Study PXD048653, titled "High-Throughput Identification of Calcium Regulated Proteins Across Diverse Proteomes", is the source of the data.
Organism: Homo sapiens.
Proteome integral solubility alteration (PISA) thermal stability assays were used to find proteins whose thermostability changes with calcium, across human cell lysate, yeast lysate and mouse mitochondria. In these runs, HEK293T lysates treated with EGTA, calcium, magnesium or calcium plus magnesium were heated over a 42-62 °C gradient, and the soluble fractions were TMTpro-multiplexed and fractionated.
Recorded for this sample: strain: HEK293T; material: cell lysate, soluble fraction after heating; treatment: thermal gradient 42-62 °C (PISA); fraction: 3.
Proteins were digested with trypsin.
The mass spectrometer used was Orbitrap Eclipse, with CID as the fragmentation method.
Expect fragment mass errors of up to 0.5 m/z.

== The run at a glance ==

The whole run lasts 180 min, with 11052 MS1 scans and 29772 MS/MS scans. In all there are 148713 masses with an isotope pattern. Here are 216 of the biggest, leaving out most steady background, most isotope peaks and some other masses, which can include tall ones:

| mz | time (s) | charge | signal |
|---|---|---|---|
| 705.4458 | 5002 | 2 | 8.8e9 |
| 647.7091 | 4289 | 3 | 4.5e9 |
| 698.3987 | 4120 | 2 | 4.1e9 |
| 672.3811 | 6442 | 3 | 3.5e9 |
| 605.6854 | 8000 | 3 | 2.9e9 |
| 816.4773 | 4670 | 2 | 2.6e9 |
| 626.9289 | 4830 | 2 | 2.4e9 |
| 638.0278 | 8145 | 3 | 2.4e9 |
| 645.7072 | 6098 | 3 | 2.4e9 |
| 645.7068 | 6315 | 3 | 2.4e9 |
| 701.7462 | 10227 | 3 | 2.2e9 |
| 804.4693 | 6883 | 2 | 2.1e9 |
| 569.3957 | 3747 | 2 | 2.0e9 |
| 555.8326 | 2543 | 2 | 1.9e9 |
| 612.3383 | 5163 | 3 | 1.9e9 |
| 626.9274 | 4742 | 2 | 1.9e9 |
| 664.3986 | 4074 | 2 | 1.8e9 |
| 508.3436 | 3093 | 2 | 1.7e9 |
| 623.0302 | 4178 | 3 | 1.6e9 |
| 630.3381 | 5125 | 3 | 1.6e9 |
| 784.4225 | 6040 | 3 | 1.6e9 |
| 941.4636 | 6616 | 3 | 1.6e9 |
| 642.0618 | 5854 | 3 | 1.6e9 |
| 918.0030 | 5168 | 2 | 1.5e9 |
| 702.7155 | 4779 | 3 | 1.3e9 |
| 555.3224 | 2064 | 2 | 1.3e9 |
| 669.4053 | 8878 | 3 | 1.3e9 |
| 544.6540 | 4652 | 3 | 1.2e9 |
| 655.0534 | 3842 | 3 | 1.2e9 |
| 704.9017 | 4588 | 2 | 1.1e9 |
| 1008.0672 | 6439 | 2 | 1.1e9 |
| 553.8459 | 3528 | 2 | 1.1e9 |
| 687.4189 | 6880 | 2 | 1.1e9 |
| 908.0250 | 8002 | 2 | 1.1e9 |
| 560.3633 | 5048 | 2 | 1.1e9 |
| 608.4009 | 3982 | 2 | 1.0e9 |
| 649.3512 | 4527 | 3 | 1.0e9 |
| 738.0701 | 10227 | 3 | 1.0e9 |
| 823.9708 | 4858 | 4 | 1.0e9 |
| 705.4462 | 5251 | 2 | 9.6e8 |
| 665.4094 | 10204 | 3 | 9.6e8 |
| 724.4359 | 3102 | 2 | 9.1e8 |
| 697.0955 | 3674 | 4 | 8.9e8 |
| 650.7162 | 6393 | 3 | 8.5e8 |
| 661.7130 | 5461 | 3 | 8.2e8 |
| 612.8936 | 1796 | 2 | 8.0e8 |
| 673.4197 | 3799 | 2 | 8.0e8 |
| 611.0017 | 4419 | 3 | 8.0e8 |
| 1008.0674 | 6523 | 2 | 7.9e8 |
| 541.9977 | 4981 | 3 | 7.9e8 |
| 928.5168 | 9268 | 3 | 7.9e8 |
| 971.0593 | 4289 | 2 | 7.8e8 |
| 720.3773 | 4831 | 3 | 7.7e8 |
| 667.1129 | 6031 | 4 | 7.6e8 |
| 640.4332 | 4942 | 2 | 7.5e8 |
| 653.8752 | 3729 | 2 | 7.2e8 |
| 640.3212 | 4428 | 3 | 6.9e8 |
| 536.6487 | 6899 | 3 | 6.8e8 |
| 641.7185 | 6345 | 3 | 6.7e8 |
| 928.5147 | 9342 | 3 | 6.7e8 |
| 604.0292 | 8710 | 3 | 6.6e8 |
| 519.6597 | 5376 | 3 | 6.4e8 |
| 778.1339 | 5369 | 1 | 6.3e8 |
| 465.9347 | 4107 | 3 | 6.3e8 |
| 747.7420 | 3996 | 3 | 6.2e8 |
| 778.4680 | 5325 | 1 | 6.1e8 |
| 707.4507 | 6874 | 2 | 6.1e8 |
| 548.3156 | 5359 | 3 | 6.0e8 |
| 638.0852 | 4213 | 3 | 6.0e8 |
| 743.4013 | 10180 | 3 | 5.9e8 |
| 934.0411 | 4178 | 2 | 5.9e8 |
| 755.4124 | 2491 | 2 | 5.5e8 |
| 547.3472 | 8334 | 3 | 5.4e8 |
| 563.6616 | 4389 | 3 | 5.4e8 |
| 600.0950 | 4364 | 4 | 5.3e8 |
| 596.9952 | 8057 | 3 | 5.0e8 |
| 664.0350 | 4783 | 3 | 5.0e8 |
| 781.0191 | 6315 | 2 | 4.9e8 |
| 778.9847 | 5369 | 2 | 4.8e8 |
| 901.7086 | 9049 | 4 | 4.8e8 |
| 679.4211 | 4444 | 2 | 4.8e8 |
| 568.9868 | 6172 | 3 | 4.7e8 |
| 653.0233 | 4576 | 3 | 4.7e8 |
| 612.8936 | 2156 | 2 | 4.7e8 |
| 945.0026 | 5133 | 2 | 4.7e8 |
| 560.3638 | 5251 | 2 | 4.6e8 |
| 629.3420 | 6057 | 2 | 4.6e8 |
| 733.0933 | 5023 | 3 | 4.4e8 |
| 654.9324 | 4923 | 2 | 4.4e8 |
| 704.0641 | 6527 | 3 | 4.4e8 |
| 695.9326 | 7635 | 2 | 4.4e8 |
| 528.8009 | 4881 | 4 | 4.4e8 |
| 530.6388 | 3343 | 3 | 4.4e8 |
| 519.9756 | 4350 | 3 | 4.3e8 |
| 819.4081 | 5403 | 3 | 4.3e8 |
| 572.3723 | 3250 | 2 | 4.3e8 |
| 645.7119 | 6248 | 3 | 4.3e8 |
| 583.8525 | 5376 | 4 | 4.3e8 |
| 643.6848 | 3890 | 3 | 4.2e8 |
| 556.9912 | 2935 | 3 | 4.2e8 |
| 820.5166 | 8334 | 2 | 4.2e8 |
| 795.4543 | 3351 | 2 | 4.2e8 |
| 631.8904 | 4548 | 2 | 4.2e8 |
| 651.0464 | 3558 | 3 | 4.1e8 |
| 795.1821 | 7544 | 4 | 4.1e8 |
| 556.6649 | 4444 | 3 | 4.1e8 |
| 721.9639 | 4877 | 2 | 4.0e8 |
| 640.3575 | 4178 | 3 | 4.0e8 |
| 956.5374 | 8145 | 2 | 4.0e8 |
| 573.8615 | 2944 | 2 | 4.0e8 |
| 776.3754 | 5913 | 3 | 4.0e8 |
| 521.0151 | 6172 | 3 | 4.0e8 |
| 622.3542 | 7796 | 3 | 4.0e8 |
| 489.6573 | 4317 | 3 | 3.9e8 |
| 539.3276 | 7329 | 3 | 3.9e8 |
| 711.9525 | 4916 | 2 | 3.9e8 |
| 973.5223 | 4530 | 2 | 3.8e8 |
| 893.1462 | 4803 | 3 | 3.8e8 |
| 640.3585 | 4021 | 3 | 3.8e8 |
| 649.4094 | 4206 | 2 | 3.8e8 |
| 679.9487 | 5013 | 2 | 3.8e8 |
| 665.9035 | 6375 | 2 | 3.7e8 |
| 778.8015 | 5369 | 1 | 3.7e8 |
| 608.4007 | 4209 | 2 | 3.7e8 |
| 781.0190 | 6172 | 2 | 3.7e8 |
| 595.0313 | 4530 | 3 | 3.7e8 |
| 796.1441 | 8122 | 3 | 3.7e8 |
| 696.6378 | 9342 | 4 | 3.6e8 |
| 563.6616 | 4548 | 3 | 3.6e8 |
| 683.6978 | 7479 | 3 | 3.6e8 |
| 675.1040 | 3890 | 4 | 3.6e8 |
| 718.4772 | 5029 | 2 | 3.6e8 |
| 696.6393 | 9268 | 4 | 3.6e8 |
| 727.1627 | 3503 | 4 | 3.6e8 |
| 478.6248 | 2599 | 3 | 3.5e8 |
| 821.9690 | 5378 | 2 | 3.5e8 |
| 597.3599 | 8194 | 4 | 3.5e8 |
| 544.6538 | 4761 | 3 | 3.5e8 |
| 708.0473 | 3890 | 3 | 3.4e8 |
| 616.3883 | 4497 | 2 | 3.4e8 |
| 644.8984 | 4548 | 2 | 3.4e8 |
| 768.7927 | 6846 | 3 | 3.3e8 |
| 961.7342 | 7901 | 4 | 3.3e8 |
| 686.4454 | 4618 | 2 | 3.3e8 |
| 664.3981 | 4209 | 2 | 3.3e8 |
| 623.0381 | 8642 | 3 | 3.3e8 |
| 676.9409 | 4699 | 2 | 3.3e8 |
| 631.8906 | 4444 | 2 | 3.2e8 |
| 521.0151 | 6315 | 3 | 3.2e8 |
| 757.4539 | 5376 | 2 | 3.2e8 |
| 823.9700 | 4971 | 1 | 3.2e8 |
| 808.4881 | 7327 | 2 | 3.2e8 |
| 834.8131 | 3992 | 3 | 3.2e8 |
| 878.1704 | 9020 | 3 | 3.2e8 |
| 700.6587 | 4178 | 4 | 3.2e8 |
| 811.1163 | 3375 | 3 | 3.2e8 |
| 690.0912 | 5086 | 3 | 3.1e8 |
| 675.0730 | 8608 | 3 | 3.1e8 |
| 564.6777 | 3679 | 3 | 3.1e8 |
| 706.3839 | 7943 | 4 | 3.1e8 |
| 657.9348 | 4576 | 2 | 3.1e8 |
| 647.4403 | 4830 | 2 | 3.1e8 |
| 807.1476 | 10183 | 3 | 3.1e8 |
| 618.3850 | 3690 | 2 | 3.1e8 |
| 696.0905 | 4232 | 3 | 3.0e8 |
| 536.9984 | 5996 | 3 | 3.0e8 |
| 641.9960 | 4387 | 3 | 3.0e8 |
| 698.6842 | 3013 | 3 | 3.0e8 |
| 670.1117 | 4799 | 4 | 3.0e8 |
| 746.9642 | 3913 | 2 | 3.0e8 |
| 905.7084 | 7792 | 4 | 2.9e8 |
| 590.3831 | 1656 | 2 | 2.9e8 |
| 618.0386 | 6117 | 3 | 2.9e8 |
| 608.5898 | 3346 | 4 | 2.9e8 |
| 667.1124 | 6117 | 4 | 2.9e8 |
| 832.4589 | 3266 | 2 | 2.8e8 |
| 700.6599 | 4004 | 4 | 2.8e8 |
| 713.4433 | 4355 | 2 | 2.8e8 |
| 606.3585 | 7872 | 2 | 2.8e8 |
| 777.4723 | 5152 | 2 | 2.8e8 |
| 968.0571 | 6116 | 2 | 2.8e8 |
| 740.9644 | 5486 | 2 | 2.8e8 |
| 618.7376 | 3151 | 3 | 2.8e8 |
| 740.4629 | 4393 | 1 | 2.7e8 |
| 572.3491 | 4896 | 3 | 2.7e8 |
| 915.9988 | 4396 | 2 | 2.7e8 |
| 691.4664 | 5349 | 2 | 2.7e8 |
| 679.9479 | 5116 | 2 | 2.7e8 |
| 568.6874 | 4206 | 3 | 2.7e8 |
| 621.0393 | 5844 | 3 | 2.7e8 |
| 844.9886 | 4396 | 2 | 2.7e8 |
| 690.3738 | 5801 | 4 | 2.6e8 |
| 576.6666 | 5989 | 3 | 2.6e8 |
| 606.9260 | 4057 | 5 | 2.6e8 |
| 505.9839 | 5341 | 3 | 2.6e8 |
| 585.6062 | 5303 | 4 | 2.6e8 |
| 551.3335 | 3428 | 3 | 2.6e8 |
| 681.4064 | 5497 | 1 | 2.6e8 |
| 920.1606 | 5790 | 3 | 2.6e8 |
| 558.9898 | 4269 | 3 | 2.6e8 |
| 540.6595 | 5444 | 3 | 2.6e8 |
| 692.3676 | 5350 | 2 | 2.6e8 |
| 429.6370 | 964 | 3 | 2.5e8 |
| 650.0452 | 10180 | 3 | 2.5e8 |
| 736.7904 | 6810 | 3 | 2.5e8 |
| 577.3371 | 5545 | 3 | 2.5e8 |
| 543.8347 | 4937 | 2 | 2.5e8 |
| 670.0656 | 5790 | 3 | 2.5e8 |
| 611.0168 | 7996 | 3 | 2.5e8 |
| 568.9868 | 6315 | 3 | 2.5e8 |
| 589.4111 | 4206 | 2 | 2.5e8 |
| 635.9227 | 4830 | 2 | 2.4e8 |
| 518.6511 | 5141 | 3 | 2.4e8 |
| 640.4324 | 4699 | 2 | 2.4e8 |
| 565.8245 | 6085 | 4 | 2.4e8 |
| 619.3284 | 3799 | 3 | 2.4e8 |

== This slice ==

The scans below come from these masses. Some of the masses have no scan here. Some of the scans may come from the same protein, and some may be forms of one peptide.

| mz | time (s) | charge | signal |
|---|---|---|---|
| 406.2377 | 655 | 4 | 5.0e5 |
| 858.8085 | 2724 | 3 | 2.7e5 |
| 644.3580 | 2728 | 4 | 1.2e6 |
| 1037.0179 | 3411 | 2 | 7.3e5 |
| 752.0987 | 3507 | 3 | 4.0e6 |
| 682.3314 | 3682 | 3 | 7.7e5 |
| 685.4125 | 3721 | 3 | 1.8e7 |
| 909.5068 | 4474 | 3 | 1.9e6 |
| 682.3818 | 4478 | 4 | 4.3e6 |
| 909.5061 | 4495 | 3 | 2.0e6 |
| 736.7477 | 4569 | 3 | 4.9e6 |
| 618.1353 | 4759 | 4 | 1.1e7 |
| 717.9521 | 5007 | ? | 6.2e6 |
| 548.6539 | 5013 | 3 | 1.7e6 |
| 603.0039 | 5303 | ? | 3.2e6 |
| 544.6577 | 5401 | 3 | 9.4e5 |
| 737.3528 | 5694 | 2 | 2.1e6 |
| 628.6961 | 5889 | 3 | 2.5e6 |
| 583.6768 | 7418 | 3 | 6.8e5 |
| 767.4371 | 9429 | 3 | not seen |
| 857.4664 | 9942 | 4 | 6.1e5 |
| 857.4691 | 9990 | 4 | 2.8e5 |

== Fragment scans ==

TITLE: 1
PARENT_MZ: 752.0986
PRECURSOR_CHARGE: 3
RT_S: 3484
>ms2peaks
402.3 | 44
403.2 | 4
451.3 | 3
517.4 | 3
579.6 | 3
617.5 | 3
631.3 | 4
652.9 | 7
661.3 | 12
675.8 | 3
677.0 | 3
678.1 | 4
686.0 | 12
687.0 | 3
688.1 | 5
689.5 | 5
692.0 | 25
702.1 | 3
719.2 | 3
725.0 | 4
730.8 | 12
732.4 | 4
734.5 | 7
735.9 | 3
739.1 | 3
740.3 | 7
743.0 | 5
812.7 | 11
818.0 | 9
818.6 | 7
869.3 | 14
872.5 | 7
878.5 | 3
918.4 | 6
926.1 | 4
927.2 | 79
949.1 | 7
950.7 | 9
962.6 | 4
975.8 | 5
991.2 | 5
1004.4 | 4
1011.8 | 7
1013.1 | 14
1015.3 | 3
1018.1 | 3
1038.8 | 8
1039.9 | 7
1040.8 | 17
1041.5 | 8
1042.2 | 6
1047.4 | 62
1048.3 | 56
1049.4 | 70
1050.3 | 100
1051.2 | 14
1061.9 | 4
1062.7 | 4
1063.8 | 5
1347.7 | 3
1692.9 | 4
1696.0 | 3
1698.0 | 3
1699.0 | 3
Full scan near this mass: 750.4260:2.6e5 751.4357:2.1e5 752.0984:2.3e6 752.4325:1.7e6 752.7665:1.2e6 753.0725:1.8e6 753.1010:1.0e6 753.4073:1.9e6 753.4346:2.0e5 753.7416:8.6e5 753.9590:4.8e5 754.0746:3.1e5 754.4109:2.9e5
Suggested sequence: SGEMIK(+304.21)K(+304.21)IQNDAGVR
Reliability: 0.99
Competing matches: -
Protein: Far upstream element-binding protein 2 (KHSRP, Q92945)
Peaks accounted for:
- 402.3: y4
- 403.2: y4+i
- 517.4: y5
- 631.3: y6
- 652.9: y9^2
- 661.3: b13^3 or y12^3
- 692.0: b7^2
- 812.7: b9^2
- 869.3: y10^2
- 872.5: y8
- 927.2: b11^2
- 950.7: b6
- 962.6: b12^2
- 1040.8: b14^2

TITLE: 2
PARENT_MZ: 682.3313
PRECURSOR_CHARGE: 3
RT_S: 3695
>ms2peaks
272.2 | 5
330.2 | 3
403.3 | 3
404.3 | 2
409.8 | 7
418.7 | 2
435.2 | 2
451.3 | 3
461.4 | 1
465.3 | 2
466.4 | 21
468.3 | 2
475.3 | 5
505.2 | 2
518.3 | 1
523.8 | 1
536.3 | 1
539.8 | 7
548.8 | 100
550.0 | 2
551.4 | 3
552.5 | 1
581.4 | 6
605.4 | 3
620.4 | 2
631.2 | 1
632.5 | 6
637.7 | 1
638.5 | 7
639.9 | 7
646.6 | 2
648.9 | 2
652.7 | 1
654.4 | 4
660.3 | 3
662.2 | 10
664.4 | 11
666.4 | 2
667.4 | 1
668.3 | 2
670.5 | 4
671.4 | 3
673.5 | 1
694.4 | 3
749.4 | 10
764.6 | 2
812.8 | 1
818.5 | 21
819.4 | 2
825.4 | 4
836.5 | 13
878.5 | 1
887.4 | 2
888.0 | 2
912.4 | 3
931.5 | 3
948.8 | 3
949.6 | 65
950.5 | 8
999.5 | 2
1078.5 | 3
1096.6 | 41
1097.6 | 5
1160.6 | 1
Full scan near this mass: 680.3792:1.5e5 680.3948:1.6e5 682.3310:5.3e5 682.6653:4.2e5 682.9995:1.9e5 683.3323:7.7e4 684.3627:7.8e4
Suggested sequence: (+304.21)-VTDESIPSYSGSDMPR
Reliability: 0.99
Competing matches: -
Protein: A-kinase anchor protein 9 (AKAP9, Q99996)
Peaks accounted for:
- 272.2: y2
- 403.3: y3
- 466.4: b6-H2O^2
- 505.2: b2
- 548.8: y10^2
- 620.4: b3
- 662.2: y6
- 749.4: y7 or b4
- 818.5: b5-H2O
- 819.4: b5-H2O+i
- 836.5: b5
- 887.4: b14^2
- 912.4: y8
- 931.5: b6-H2O
- 949.6: b6
- 950.5: b6+i
- 999.5: y9
- 1078.5: y10-H2O
- 1096.6: y10
- 1097.6: y10+i

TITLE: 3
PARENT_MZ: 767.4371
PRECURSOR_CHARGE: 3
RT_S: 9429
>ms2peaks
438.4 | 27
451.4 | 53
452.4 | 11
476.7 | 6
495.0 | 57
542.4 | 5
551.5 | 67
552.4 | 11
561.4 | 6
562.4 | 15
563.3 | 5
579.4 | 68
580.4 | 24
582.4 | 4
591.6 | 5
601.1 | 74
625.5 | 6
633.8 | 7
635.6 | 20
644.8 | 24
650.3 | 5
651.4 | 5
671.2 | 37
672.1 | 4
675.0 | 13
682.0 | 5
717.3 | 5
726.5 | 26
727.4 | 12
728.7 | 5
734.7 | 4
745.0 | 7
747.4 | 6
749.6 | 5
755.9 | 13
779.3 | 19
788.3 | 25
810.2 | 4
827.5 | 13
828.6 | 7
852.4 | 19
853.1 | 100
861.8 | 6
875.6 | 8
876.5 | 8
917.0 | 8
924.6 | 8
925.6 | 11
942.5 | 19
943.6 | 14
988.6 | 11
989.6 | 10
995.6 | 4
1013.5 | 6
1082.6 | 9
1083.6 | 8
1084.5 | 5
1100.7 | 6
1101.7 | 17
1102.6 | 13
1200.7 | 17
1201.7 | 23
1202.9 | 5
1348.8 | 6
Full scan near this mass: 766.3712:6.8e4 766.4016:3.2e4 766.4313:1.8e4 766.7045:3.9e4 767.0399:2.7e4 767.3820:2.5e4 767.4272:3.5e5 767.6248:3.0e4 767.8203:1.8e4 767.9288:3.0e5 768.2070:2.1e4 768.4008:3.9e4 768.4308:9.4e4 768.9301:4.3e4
Suggested sequence: (+304.21)-ELEQALLVSADTFQK(+304.21)
Reliability: 0.99
Competing matches: -
Protein: A-kinase anchor protein 9 (AKAP9, Q99996)
Peaks accounted for:
- 438.4: b5^2
- 451.4: y1
- 452.4: y1+i
- 495.0: b6^2
- 551.5: b7^2
- 561.4: y2-H2O
- 562.4: y2-NH3
- 563.3: y2-NH3+i
- 579.4: y2
- 580.4: y2+i
- 601.1: b8^2
- 635.6: b9-H2O^2
- 644.8: b9^2
- 671.2: b10-H2O^2
- 726.5: y3
- 727.4: y3+i
- 788.3: b12^2
- 827.5: y4
- 828.6: y4+i
- 875.6: b5
- 924.6: y5-H2O
- 942.5: y5
- 943.6: y5+i
- 988.6: b6
- 995.6: y6-H2O
- 1013.5: y6
- 1100.7: y7
- 1101.7: b7
- 1102.6: b7+i
- 1200.7: b8

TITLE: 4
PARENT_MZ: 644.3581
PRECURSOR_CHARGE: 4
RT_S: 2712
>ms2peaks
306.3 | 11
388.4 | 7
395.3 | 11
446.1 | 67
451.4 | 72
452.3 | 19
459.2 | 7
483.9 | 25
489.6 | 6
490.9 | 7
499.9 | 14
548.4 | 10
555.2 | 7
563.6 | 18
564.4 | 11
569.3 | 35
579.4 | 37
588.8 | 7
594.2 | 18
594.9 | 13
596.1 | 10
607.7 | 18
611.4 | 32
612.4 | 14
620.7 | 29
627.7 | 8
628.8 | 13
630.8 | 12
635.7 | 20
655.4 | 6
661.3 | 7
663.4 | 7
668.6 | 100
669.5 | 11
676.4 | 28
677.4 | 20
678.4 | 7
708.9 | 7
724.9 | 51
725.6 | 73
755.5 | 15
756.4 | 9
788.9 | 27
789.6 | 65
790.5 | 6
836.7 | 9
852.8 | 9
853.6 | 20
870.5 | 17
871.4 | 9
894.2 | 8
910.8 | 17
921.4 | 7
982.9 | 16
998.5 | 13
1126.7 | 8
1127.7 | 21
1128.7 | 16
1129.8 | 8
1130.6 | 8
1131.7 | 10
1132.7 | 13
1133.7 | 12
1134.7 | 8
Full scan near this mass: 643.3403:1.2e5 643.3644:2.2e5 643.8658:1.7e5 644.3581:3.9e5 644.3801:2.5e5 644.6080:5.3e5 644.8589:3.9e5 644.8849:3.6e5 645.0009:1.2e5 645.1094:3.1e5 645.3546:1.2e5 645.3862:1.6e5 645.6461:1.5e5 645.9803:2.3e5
Suggested sequence: (+304.21)-GGEQINK(+304.21)IQQDSGC(+57.02)K(+304.21)
Reliability: 0.99
Competing matches: -
Protein: Far upstream element-binding protein 2 (KHSRP, Q92945)
Peaks accounted for:
- 306.3: y2^2
- 451.4: y1
- 452.3: y1+i
- 499.9: y6^2
- 548.4: b3
- 611.4: y2
- 612.4: y2+i
- 668.6: b7^2
- 676.4: b4
- 724.9: b8^2
- 755.5: y4
- 756.4: y4+i
- 788.9: b9^2
- 836.7: y9^2
- 870.5: y5
- 871.4: y5+i
- 910.8: b11^2
- 982.9: b13^2
- 998.5: y6
- 1126.7: y7

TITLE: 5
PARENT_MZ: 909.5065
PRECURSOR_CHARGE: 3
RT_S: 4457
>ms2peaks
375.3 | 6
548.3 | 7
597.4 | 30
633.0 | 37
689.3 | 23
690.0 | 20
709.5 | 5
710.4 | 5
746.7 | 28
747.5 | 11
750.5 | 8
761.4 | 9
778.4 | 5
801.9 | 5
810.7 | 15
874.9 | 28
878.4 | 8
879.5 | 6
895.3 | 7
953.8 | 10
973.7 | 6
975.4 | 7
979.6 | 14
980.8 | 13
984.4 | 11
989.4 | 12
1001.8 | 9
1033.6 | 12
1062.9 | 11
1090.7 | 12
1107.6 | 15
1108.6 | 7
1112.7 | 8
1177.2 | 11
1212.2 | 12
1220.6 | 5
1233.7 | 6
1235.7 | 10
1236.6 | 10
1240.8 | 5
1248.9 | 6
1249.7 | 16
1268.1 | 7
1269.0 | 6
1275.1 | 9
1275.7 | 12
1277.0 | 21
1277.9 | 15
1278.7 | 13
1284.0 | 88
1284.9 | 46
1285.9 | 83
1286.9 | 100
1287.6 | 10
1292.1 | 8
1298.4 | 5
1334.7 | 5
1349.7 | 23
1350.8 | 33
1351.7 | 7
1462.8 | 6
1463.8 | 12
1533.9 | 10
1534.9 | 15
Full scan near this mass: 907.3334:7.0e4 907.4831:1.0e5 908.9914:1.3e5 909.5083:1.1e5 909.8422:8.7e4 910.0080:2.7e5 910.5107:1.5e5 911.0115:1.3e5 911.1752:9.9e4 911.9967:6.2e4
Suggested sequence: (+304.21)-GGENVK(+304.21)AINQQTGAFVEISR
Reliability: 0.99
Competing matches: -
Protein: Far upstream element-binding protein 2 (KHSRP, Q92945)
Peaks accounted for:
- 375.3: y3
- 548.3: b3
- 597.4: b6^2
- 633.0: b7^2
- 689.3: y16^3 or b8^2
- 746.7: b9^2
- 750.5: y6
- 761.4: b5
- 810.7: b10^2
- 874.9: b11^2
- 878.4: y8
- 953.8: b13^2
- 979.6: y9
- 989.4: b14^2
- 1033.6: y16^2
- 1062.9: b15^2
- 1107.6: y10
- 1108.6: y10+i
- 1235.7: y11
- 1277.0: b19^2
- 1349.7: y12
- 1462.8: y13
- 1533.9: y14

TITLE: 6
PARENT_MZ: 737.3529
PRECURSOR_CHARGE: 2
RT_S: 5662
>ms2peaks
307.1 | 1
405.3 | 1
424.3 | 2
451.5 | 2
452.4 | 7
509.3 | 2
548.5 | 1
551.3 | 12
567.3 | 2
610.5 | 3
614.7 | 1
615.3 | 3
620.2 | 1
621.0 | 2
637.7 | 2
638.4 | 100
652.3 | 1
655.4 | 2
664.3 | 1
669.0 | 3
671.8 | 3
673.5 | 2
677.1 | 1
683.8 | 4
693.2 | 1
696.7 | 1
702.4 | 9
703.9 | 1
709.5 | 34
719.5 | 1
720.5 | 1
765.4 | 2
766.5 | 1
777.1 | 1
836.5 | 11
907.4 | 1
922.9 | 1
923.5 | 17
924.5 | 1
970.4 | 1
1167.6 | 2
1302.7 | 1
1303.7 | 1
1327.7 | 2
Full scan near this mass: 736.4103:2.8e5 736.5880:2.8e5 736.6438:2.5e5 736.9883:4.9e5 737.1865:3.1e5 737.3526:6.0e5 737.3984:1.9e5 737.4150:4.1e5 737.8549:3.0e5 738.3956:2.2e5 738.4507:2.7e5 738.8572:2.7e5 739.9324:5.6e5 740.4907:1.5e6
Suggested sequence: (+304.21)-FDPTASPFC(+57.02)Q
Reliability: 0.99
Competing matches: -
Protein: Zinc finger CCCH domain-containing protein 4 (ZC3H4, Q9UPT8)
Peaks accounted for:
- 452.4: b1
- 551.3: y4
- 567.3: b2
- 638.4: y5
- 709.5: y6
- 765.4: b4
- 766.5: b4+i
- 836.5: b5
- 923.5: b6
- 924.5: b6+i
- 1167.6: b8
- 1327.7: b9

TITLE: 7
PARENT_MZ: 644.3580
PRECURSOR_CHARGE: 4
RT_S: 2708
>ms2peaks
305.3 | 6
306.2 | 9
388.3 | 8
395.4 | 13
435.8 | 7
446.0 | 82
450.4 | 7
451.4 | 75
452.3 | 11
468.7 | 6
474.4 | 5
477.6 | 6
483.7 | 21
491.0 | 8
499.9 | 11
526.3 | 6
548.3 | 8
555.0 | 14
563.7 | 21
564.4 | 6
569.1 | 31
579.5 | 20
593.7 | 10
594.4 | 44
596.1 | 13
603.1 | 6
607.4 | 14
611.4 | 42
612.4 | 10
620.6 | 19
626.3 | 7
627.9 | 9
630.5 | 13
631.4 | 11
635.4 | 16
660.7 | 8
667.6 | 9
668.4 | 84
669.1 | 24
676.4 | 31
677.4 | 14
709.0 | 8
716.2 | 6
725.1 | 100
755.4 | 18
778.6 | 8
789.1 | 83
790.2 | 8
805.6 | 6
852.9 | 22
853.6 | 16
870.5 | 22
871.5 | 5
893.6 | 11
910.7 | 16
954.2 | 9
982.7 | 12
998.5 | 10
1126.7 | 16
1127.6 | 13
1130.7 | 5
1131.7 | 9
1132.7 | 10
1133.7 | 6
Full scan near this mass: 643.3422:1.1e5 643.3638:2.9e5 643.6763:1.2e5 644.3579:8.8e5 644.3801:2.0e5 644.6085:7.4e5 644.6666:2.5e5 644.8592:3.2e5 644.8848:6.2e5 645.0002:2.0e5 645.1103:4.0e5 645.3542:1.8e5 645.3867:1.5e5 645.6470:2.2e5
Same precursor as scan 4 and at about the same time. The peaks in common include scan 4's y1, y2, y2^2, y4, y5, y6, y6^2 and y7.
Suggested sequence: (+304.21)-GGEQINK(+304.21)IQQDSGC(+57.02)K(+304.21)
Reliability: 0.99
Competing matches: -
Protein: Far upstream element-binding protein 2 (KHSRP, Q92945)
Peaks accounted for:
- 306.2: y2^2
- 395.4: b5^2
- 435.8: y5^2
- 451.4: y1
- 452.3: y1+i
- 499.9: y6^2
- 548.3: b3
- 555.0: y7-H2O^2
- 594.4: y2-NH3
- 596.1: y10^3
- 611.4: y2
- 612.4: y2+i
- 620.6: y8^2
- 668.4: y3
- 676.4: b4
- 677.4: b4+i
- 716.2: b8-H2O^2
- 725.1: b8^2
- 755.4: y4
- 789.1: b9^2
- 852.9: b10^2
- 870.5: y5
- 871.5: y5+i
- 893.6: y10^2
- 910.7: b11^2
- 954.2: b12^2
- 982.7: b13^2
- 998.5: y6
- 1126.7: y7
- 1127.6: y7+i

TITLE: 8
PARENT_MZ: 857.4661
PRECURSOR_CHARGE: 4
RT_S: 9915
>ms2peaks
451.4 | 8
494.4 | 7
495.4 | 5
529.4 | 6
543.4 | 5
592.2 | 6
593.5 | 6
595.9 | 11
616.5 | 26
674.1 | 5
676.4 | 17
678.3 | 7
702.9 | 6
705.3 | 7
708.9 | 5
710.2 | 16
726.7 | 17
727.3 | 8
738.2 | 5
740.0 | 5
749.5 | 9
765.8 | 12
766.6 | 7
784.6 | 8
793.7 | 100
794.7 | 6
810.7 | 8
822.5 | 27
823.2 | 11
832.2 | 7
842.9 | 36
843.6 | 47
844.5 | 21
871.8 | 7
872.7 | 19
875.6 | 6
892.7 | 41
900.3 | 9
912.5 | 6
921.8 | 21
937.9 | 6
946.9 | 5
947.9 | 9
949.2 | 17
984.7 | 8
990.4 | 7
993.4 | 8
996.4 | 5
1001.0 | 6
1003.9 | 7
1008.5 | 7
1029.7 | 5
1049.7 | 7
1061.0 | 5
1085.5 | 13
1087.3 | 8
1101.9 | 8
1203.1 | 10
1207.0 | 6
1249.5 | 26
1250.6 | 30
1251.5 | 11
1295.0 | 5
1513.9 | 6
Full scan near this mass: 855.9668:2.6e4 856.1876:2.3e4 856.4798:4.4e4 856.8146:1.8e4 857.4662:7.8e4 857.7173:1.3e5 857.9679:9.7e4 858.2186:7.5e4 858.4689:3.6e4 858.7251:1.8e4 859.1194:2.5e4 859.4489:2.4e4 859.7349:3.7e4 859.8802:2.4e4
Suggested sequence: (+304.21)-YELC(+57.02)DTYPALLVVPANIPDEELK(+304.21)R
Reliability: 0.90
Competing matches: -
Protein: Phosphatidylinositol-3,5-bisphosphate 3-phosphatase MTMR2 (MTMR2, Q13614)
Peaks accounted for:
- 595.9: y7^2
- 765.8: b10^2
- 793.7: y11^2
- 822.5: b11^2
- 842.9: y12^2
- 892.7: y13^2
- 912.5: b13-H2O^2
- 921.8: b13^2
- 949.2: y14^2
- 1249.5: b7

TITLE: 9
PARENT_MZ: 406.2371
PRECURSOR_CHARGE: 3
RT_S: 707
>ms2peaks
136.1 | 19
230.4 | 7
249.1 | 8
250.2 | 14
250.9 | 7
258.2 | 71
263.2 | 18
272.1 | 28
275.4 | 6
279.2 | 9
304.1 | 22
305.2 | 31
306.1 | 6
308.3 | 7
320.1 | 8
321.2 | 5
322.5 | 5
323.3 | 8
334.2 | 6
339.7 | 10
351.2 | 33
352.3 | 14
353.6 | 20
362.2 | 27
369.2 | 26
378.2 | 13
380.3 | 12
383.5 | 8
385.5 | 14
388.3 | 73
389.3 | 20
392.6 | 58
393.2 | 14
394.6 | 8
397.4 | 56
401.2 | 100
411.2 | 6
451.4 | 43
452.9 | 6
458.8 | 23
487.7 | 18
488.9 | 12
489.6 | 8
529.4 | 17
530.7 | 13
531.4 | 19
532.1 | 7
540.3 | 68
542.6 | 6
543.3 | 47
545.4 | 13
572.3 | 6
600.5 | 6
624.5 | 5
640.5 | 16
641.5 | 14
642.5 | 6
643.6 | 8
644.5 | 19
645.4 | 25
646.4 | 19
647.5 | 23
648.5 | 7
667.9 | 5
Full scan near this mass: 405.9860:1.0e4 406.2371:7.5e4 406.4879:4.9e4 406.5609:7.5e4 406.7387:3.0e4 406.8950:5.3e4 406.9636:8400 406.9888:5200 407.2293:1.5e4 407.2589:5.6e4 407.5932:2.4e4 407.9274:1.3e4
Suggested sequence: unidentified

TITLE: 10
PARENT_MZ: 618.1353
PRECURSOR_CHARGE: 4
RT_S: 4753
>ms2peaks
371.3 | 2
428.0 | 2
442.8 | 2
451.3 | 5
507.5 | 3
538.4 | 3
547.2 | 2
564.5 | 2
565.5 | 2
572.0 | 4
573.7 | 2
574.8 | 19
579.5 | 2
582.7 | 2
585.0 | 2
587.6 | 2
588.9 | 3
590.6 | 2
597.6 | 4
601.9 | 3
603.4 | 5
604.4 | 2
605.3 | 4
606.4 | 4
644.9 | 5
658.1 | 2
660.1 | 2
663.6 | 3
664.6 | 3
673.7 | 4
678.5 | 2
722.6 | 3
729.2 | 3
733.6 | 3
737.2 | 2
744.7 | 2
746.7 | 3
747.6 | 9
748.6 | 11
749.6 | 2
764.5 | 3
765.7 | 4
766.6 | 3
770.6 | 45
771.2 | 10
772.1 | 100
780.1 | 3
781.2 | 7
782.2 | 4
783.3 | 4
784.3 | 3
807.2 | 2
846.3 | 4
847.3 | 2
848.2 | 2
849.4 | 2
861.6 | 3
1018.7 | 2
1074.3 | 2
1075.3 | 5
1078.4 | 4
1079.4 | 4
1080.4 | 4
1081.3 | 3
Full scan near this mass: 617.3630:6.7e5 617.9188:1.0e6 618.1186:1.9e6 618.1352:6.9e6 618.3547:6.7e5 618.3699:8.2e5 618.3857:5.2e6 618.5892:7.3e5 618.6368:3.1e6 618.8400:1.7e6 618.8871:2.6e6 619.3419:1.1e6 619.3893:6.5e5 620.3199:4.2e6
Suggested sequence: (+304.21)-FK(+304.21)EEFK(+304.21)PLSK(+304.21)
Reliability: 0.90
Competing matches: -
Protein: A-kinase anchor protein 9 (AKAP9, Q99996)
Peaks accounted for:
- 451.3: y1
- 538.4: y2
- 574.8: b6^3
- 664.6: y6^2
- 748.6: y4
- 749.6: y4+i
- 861.6: b6^2

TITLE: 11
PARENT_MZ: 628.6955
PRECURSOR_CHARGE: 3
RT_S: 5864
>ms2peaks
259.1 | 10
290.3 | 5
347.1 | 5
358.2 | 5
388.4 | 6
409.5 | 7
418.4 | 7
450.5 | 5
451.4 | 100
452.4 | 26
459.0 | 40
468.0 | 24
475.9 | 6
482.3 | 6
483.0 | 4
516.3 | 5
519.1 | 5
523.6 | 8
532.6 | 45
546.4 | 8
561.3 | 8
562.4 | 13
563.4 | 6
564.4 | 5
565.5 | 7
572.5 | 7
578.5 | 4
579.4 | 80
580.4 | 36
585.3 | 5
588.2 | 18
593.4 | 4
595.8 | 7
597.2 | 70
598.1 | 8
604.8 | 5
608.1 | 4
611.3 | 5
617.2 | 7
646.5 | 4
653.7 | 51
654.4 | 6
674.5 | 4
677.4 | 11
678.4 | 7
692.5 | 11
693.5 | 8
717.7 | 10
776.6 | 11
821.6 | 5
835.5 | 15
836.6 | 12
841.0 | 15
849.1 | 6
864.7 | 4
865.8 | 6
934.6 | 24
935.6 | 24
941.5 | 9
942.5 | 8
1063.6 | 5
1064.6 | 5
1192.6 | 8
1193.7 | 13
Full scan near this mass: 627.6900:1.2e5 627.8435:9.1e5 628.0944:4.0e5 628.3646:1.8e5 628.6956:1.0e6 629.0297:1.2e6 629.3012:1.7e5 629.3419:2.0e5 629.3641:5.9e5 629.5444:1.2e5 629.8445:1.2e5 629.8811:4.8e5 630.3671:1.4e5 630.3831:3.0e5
Suggested sequence: (+304.21)-QLMGTVEELQK(+304.21)
Reliability: 0.99
Competing matches: -
Protein: A-kinase anchor protein 9 (AKAP9, Q99996)
Peaks accounted for:
- 290.3: y2^2
- 418.4: b5^2
- 451.4: y1
- 452.4: y1+i
- 459.0: b6-H2O^2
- 468.0: b6^2
- 475.9: y5^2
- 532.6: b7^2
- 546.4: b2
- 562.4: y2-NH3
- 563.4: y2-NH3+i
- 579.4: y2
- 580.4: y2+i
- 597.2: b8^2
- 653.7: b9^2
- 674.5: y3-H2O
- 677.4: b3
- 692.5: y3
- 717.7: b10^2 or y10-H2O^2
- 821.6: y4
- 835.5: b5
- 934.6: b6
- 1063.6: b7
- 1192.6: b8

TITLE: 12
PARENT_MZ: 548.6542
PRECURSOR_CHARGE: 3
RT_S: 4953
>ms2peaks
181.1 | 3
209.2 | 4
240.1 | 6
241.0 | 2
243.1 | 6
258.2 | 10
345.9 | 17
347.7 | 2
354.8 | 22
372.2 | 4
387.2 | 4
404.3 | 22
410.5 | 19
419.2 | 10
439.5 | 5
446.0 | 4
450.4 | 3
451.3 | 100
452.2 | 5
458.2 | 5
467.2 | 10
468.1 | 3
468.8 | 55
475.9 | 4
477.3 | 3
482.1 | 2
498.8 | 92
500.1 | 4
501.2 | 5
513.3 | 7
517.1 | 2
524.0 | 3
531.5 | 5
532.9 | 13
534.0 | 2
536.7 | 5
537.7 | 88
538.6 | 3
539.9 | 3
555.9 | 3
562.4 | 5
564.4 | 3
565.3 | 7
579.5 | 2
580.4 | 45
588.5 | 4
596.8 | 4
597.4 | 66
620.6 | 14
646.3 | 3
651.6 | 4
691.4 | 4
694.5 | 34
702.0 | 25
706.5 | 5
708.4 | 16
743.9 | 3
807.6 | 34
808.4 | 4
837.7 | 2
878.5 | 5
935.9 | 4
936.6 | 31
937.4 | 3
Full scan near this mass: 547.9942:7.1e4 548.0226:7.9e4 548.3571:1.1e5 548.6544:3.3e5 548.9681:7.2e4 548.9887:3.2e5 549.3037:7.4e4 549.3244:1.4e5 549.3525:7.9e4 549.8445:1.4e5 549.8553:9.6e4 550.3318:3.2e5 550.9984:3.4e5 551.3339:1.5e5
Suggested sequence: (+304.21)-FIELEQEK(+304.21)
Reliability: 0.99
Competing matches: -
Protein: A-kinase anchor protein 9 (AKAP9, Q99996)
Peaks accounted for:
- 354.8: y3^2
- 404.3: b4^2
- 410.5: y4-H2O^2
- 419.2: y4^2
- 451.3: y1
- 467.2: y5-NH3^2 or y5-H2O^2
- 468.8: b5^2
- 475.9: y5^2
- 532.9: b6^2
- 565.3: b2
- 580.4: y2
- 691.4: y3-NH3
- 694.5: b3
- 708.4: y3
- 807.6: b4
- 808.4: b4+i
- 936.6: b5
- 937.4: b5+i

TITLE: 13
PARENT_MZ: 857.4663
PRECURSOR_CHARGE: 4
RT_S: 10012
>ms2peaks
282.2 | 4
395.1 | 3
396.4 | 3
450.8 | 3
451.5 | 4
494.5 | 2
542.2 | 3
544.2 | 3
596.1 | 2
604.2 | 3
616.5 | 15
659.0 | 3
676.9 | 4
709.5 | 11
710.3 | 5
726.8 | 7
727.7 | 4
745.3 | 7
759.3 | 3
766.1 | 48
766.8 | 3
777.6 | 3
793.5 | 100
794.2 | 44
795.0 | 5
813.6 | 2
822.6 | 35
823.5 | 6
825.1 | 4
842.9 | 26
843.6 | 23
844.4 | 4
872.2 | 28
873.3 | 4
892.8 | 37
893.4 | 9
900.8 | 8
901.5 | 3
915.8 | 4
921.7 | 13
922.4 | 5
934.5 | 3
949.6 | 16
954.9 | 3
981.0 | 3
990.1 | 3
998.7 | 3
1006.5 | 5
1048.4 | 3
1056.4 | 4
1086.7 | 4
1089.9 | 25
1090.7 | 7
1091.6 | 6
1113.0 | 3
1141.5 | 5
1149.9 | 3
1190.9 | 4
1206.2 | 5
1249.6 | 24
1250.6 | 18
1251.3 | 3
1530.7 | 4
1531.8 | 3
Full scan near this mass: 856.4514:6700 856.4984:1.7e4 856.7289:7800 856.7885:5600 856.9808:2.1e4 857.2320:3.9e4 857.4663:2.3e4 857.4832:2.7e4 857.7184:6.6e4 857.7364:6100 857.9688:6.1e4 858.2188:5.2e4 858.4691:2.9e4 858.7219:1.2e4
Same precursor as scan 8, but 2 min later. Shared peaks include that scan's b7, b10^2, b11^2, b13^2, y11^2, y12^2 and y13^2.
Suggested sequence: (+304.21)-YELC(+57.02)DTYPALLVVPANIPDEELK(+304.21)R
Reliability: 0.90
Competing matches: -
Protein: Phosphatidylinositol-3,5-bisphosphate 3-phosphatase MTMR2 (MTMR2, Q13614)
Peaks accounted for:
- 709.5: y9^2 or b9^2
- 766.1: b10^2
- 793.5: y11^2
- 822.6: b11^2
- 842.9: y12^2
- 872.2: b12^2
- 892.8: y13^2
- 900.8: y21-H2O^3 or y21-NH3^3
- 921.7: b13^2
- 1086.7: b6
- 1089.9: y17^2
- 1190.9: y7
- 1249.6: b7
- 1250.6: b7+i
- 1530.7: b10
- 1531.8: b10+i

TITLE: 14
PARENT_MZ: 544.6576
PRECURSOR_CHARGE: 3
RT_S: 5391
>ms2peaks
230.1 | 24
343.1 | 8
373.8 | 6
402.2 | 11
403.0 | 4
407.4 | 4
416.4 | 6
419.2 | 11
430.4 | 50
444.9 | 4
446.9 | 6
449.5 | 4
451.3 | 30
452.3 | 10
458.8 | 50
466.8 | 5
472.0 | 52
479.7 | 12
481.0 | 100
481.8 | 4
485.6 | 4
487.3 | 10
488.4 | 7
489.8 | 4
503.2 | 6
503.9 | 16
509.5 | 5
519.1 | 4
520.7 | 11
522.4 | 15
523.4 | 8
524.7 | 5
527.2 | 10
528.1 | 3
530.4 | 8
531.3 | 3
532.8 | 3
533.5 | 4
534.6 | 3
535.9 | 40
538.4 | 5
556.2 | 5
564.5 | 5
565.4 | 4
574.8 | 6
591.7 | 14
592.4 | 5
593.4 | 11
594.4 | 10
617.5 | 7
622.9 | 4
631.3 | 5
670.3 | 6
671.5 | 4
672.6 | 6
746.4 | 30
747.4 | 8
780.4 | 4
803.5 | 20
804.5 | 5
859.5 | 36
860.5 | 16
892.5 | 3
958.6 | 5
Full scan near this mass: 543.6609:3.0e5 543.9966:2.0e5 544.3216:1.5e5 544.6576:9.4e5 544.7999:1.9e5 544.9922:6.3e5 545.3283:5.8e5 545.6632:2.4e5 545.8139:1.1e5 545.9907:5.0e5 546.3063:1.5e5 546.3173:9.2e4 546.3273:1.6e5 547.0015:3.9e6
Suggested sequence: unknown

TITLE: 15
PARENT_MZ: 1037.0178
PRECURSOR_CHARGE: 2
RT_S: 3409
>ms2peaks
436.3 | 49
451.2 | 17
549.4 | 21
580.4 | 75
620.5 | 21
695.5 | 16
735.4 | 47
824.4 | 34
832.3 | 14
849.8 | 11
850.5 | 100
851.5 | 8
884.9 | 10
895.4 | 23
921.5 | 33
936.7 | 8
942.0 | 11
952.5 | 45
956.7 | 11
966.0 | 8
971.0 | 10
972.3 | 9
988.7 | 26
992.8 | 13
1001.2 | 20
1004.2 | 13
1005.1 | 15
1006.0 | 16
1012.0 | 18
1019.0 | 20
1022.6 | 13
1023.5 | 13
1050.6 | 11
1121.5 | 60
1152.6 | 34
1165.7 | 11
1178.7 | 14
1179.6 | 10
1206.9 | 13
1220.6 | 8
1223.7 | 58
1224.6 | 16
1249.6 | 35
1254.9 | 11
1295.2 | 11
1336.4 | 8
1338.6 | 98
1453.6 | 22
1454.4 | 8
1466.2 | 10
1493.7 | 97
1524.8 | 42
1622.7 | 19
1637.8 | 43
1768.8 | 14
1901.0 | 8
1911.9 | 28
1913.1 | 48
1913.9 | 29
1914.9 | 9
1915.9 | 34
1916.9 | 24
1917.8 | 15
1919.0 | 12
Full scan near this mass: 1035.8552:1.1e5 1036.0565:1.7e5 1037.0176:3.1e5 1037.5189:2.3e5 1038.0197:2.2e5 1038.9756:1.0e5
Suggested sequence: (+304.21)-MLADDAEAGAEDEK(+304.21)
Reliability: 0.99
Competing matches: -
Protein: Zinc finger CCCH domain-containing protein 4 (ZC3H4, Q9UPT8)
Peaks accounted for:
- 436.3: b1
- 451.2: y1
- 549.4: b2
- 580.4: y2
- 620.5: b3
- 695.5: y3
- 735.4: b4
- 824.4: y4
- 832.3: b5-H2O
- 850.5: b5
- 851.5: b5+i
- 895.4: y5
- 921.5: b6
- 952.5: y6
- 1022.6: a7
- 1023.5: y7
- 1050.6: b7
- 1121.5: b8
- 1152.6: y8
- 1178.7: b9
- 1179.6: b9+i
- 1223.7: y9
- 1224.6: y9+i
- 1249.6: b10
- 1338.6: y10
- 1453.6: y11
- 1454.4: y11+i
- 1493.7: b12
- 1524.8: y12
- 1622.7: b13
- 1637.8: y13

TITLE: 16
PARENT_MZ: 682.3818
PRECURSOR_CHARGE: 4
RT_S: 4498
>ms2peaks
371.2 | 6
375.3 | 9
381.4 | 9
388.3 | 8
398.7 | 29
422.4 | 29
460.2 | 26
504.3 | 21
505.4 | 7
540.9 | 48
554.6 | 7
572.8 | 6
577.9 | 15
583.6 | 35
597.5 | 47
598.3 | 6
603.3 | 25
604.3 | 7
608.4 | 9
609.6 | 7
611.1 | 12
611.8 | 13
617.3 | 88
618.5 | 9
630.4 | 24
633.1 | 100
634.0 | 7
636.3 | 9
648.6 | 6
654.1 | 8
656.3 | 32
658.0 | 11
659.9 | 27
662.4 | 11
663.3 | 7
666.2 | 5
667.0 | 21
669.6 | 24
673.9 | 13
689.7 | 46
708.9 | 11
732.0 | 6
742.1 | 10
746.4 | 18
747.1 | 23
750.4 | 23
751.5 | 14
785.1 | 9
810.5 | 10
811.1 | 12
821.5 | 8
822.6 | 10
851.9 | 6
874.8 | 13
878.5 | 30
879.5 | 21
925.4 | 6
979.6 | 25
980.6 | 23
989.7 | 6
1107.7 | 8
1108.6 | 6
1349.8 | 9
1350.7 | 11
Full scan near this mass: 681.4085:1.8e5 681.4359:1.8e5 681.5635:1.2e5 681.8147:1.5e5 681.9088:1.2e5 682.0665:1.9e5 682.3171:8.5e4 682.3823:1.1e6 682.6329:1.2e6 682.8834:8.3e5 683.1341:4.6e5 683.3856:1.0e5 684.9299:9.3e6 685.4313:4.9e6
Same neutral mass as scan 5, at another charge. Shared peaks include that scan's b10^2, b11^2, y3, y6, y8, y9, y10 and y12.
Suggested sequence: (+304.21)-GGENVK(+304.21)AINQQTGAFVEISR
Reliability: 0.99
Competing matches: -
Protein: Far upstream element-binding protein 2 (KHSRP, Q92945)
Peaks accounted for:
- 375.3: y3
- 381.4: b5^2
- 504.3: y4
- 505.4: y4+i
- 554.6: y10^2
- 597.5: b6^2
- 603.3: y5
- 604.3: y5+i
- 633.1: b7^2
- 656.3: y15^3
- 662.4: b4
- 732.0: y13^2
- 746.4: b9^2
- 750.4: y6
- 751.5: y6+i
- 810.5: b10^2
- 821.5: y7
- 874.8: b11^2
- 878.5: y8
- 879.5: y8+i
- 925.4: b12^2
- 979.6: y9
- 1107.7: y10
- 1108.6: y10+i
- 1349.8: y12

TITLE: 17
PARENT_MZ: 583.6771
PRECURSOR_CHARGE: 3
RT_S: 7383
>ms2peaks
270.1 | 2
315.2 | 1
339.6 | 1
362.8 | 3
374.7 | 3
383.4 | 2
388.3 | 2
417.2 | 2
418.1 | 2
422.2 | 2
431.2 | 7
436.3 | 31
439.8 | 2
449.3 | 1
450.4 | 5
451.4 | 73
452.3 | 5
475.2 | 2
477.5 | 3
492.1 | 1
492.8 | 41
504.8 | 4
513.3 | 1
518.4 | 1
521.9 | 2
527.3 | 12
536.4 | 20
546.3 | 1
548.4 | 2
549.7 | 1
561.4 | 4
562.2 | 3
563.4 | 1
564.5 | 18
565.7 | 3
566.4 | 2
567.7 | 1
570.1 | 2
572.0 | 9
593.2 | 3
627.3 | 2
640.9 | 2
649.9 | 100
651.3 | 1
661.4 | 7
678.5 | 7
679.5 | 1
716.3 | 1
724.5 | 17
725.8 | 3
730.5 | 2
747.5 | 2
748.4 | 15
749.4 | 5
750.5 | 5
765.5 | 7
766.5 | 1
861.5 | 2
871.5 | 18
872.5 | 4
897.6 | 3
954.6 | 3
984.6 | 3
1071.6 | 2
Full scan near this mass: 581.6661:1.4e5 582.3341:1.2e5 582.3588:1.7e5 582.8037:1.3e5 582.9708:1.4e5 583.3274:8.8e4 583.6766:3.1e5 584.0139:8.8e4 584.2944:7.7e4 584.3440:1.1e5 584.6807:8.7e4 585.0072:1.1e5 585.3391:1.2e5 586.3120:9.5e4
Suggested sequence: (+304.21)-NAAYFLSNLK(+304.21)
Reliability: 0.99
Competing matches: -
Protein: Centromere protein U (CENPU, Q71F23)
Peaks accounted for:
- 383.4: y4^2
- 436.3: b5^2
- 439.8: y5^2
- 451.4: y1
- 452.3: y1+i
- 492.8: b6^2
- 527.3: b7-H2O^2
- 536.4: b7^2
- 561.4: b3
- 564.5: y2
- 640.9: b9-H2O^2
- 649.9: b9^2
- 661.4: y3-NH3
- 678.5: y3
- 679.5: y3+i
- 724.5: b4
- 747.5: y4-H2O
- 748.4: y4-NH3
- 749.4: y4-NH3+i
- 765.5: y4
- 766.5: y4+i
- 871.5: b5
- 872.5: b5+i
- 984.6: b6

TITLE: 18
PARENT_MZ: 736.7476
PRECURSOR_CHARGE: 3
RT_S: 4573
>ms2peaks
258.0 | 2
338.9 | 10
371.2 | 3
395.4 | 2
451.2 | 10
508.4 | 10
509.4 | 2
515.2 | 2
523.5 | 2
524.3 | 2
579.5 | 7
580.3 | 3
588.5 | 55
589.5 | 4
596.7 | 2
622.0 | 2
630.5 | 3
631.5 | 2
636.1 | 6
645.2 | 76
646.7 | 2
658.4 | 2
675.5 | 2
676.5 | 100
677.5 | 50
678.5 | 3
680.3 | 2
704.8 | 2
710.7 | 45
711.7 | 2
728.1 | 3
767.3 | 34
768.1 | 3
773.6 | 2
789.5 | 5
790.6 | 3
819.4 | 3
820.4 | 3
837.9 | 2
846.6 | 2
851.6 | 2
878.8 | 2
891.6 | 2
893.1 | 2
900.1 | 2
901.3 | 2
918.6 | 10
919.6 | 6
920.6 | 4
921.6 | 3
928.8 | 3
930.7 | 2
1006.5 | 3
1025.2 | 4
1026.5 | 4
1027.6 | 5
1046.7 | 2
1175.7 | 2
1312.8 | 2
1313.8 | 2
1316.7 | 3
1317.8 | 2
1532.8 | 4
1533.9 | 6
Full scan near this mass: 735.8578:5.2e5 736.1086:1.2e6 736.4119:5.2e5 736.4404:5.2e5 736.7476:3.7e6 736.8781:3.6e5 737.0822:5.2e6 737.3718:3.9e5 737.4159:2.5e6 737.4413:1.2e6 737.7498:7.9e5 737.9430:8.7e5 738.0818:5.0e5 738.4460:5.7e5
Suggested sequence: (+304.21)-GGQNGTVQEIMIPAGK(+304.21)
Reliability: 0.99
Competing matches: -
Protein: Far upstream element-binding protein 2 (KHSRP, Q92945)
Peaks accounted for:
- 338.9: y4^2
- 451.2: y1
- 508.4: y2
- 509.4: y2+i
- 588.5: b9^2
- 645.2: b10^2
- 676.5: y4
- 677.5: y4+i
- 710.7: b11^2
- 767.3: b12^2
- 789.5: y5
- 790.6: y5+i
- 819.4: b6
- 918.6: b7
- 919.6: b7+i
- 1046.7: b8
- 1175.7: b9
- 1532.8: b12

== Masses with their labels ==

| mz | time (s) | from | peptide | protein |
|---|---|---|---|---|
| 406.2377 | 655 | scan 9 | unlabelled | - |
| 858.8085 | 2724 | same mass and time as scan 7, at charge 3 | (+304.21)-GGEQINK(+304.21)IQQDSGC(+57.02)K(+304.21) | KHSRP |
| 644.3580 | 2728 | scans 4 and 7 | (+304.21)-GGEQINK(+304.21)IQQDSGC(+57.02)K(+304.21) | KHSRP |
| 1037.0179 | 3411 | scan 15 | (+304.21)-MLADDAEAGAEDEK(+304.21) | ZC3H4 |
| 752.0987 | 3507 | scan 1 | SGEMIK(+304.21)K(+304.21)IQNDAGVR | KHSRP |
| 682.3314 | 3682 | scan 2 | (+304.21)-VTDESIPSYSGSDMPR | AKAP9 |
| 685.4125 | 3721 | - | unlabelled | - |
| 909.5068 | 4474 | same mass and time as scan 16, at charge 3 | (+304.21)-GGENVK(+304.21)AINQQTGAFVEISR | KHSRP |
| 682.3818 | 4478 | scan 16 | (+304.21)-GGENVK(+304.21)AINQQTGAFVEISR | KHSRP |
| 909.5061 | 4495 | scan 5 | (+304.21)-GGENVK(+304.21)AINQQTGAFVEISR | KHSRP |
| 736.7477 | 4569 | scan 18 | (+304.21)-GGQNGTVQEIMIPAGK(+304.21) | KHSRP |
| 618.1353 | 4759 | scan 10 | (+304.21)-FK(+304.21)EEFK(+304.21)PLSK(+304.21) | AKAP9 |
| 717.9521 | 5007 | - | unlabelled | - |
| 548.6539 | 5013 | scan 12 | (+304.21)-FIELEQEK(+304.21) | AKAP9 |
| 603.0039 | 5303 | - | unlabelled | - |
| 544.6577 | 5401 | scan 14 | unlabelled | - |
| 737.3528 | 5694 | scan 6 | (+304.21)-FDPTASPFC(+57.02)Q | ZC3H4 |
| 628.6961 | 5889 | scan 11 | (+304.21)-QLMGTVEELQK(+304.21) | AKAP9 |
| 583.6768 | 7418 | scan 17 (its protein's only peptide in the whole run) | (+304.21)-NAAYFLSNLK(+304.21) | CENPU (rests on one peptide) |
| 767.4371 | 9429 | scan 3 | (+304.21)-ELEQALLVSADTFQK(+304.21) | AKAP9 |
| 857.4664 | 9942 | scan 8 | (+304.21)-YELC(+57.02)DTYPALLVVPANIPDEELK(+304.21)R | MTMR2 |
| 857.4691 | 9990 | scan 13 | (+304.21)-YELC(+57.02)DTYPALLVVPANIPDEELK(+304.21)R | MTMR2 |

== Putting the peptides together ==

- Scans 1, 4, 5, 7, 16 and 18: 4 peptides of Far upstream element-binding protein 2 (KHSRP, Q92945). These scans cover residues 163-177, 229-244, 341-355 and 443-462 of its 711 residues.
- Scans 2, 3, 10, 11 and 12: 5 peptides of A-kinase anchor protein 9 (AKAP9, Q99996). These scans cover residues 396-406, 1510-1519, 1790-1805, 2037-2044 and 2155-2169 of its 3907 residues.
- Scans 6 and 15: 2 peptides of Zinc finger CCCH domain-containing protein 4 (ZC3H4, Q9UPT8). These scans cover residues 481-494 and 1294-1303 of its 1303 residues.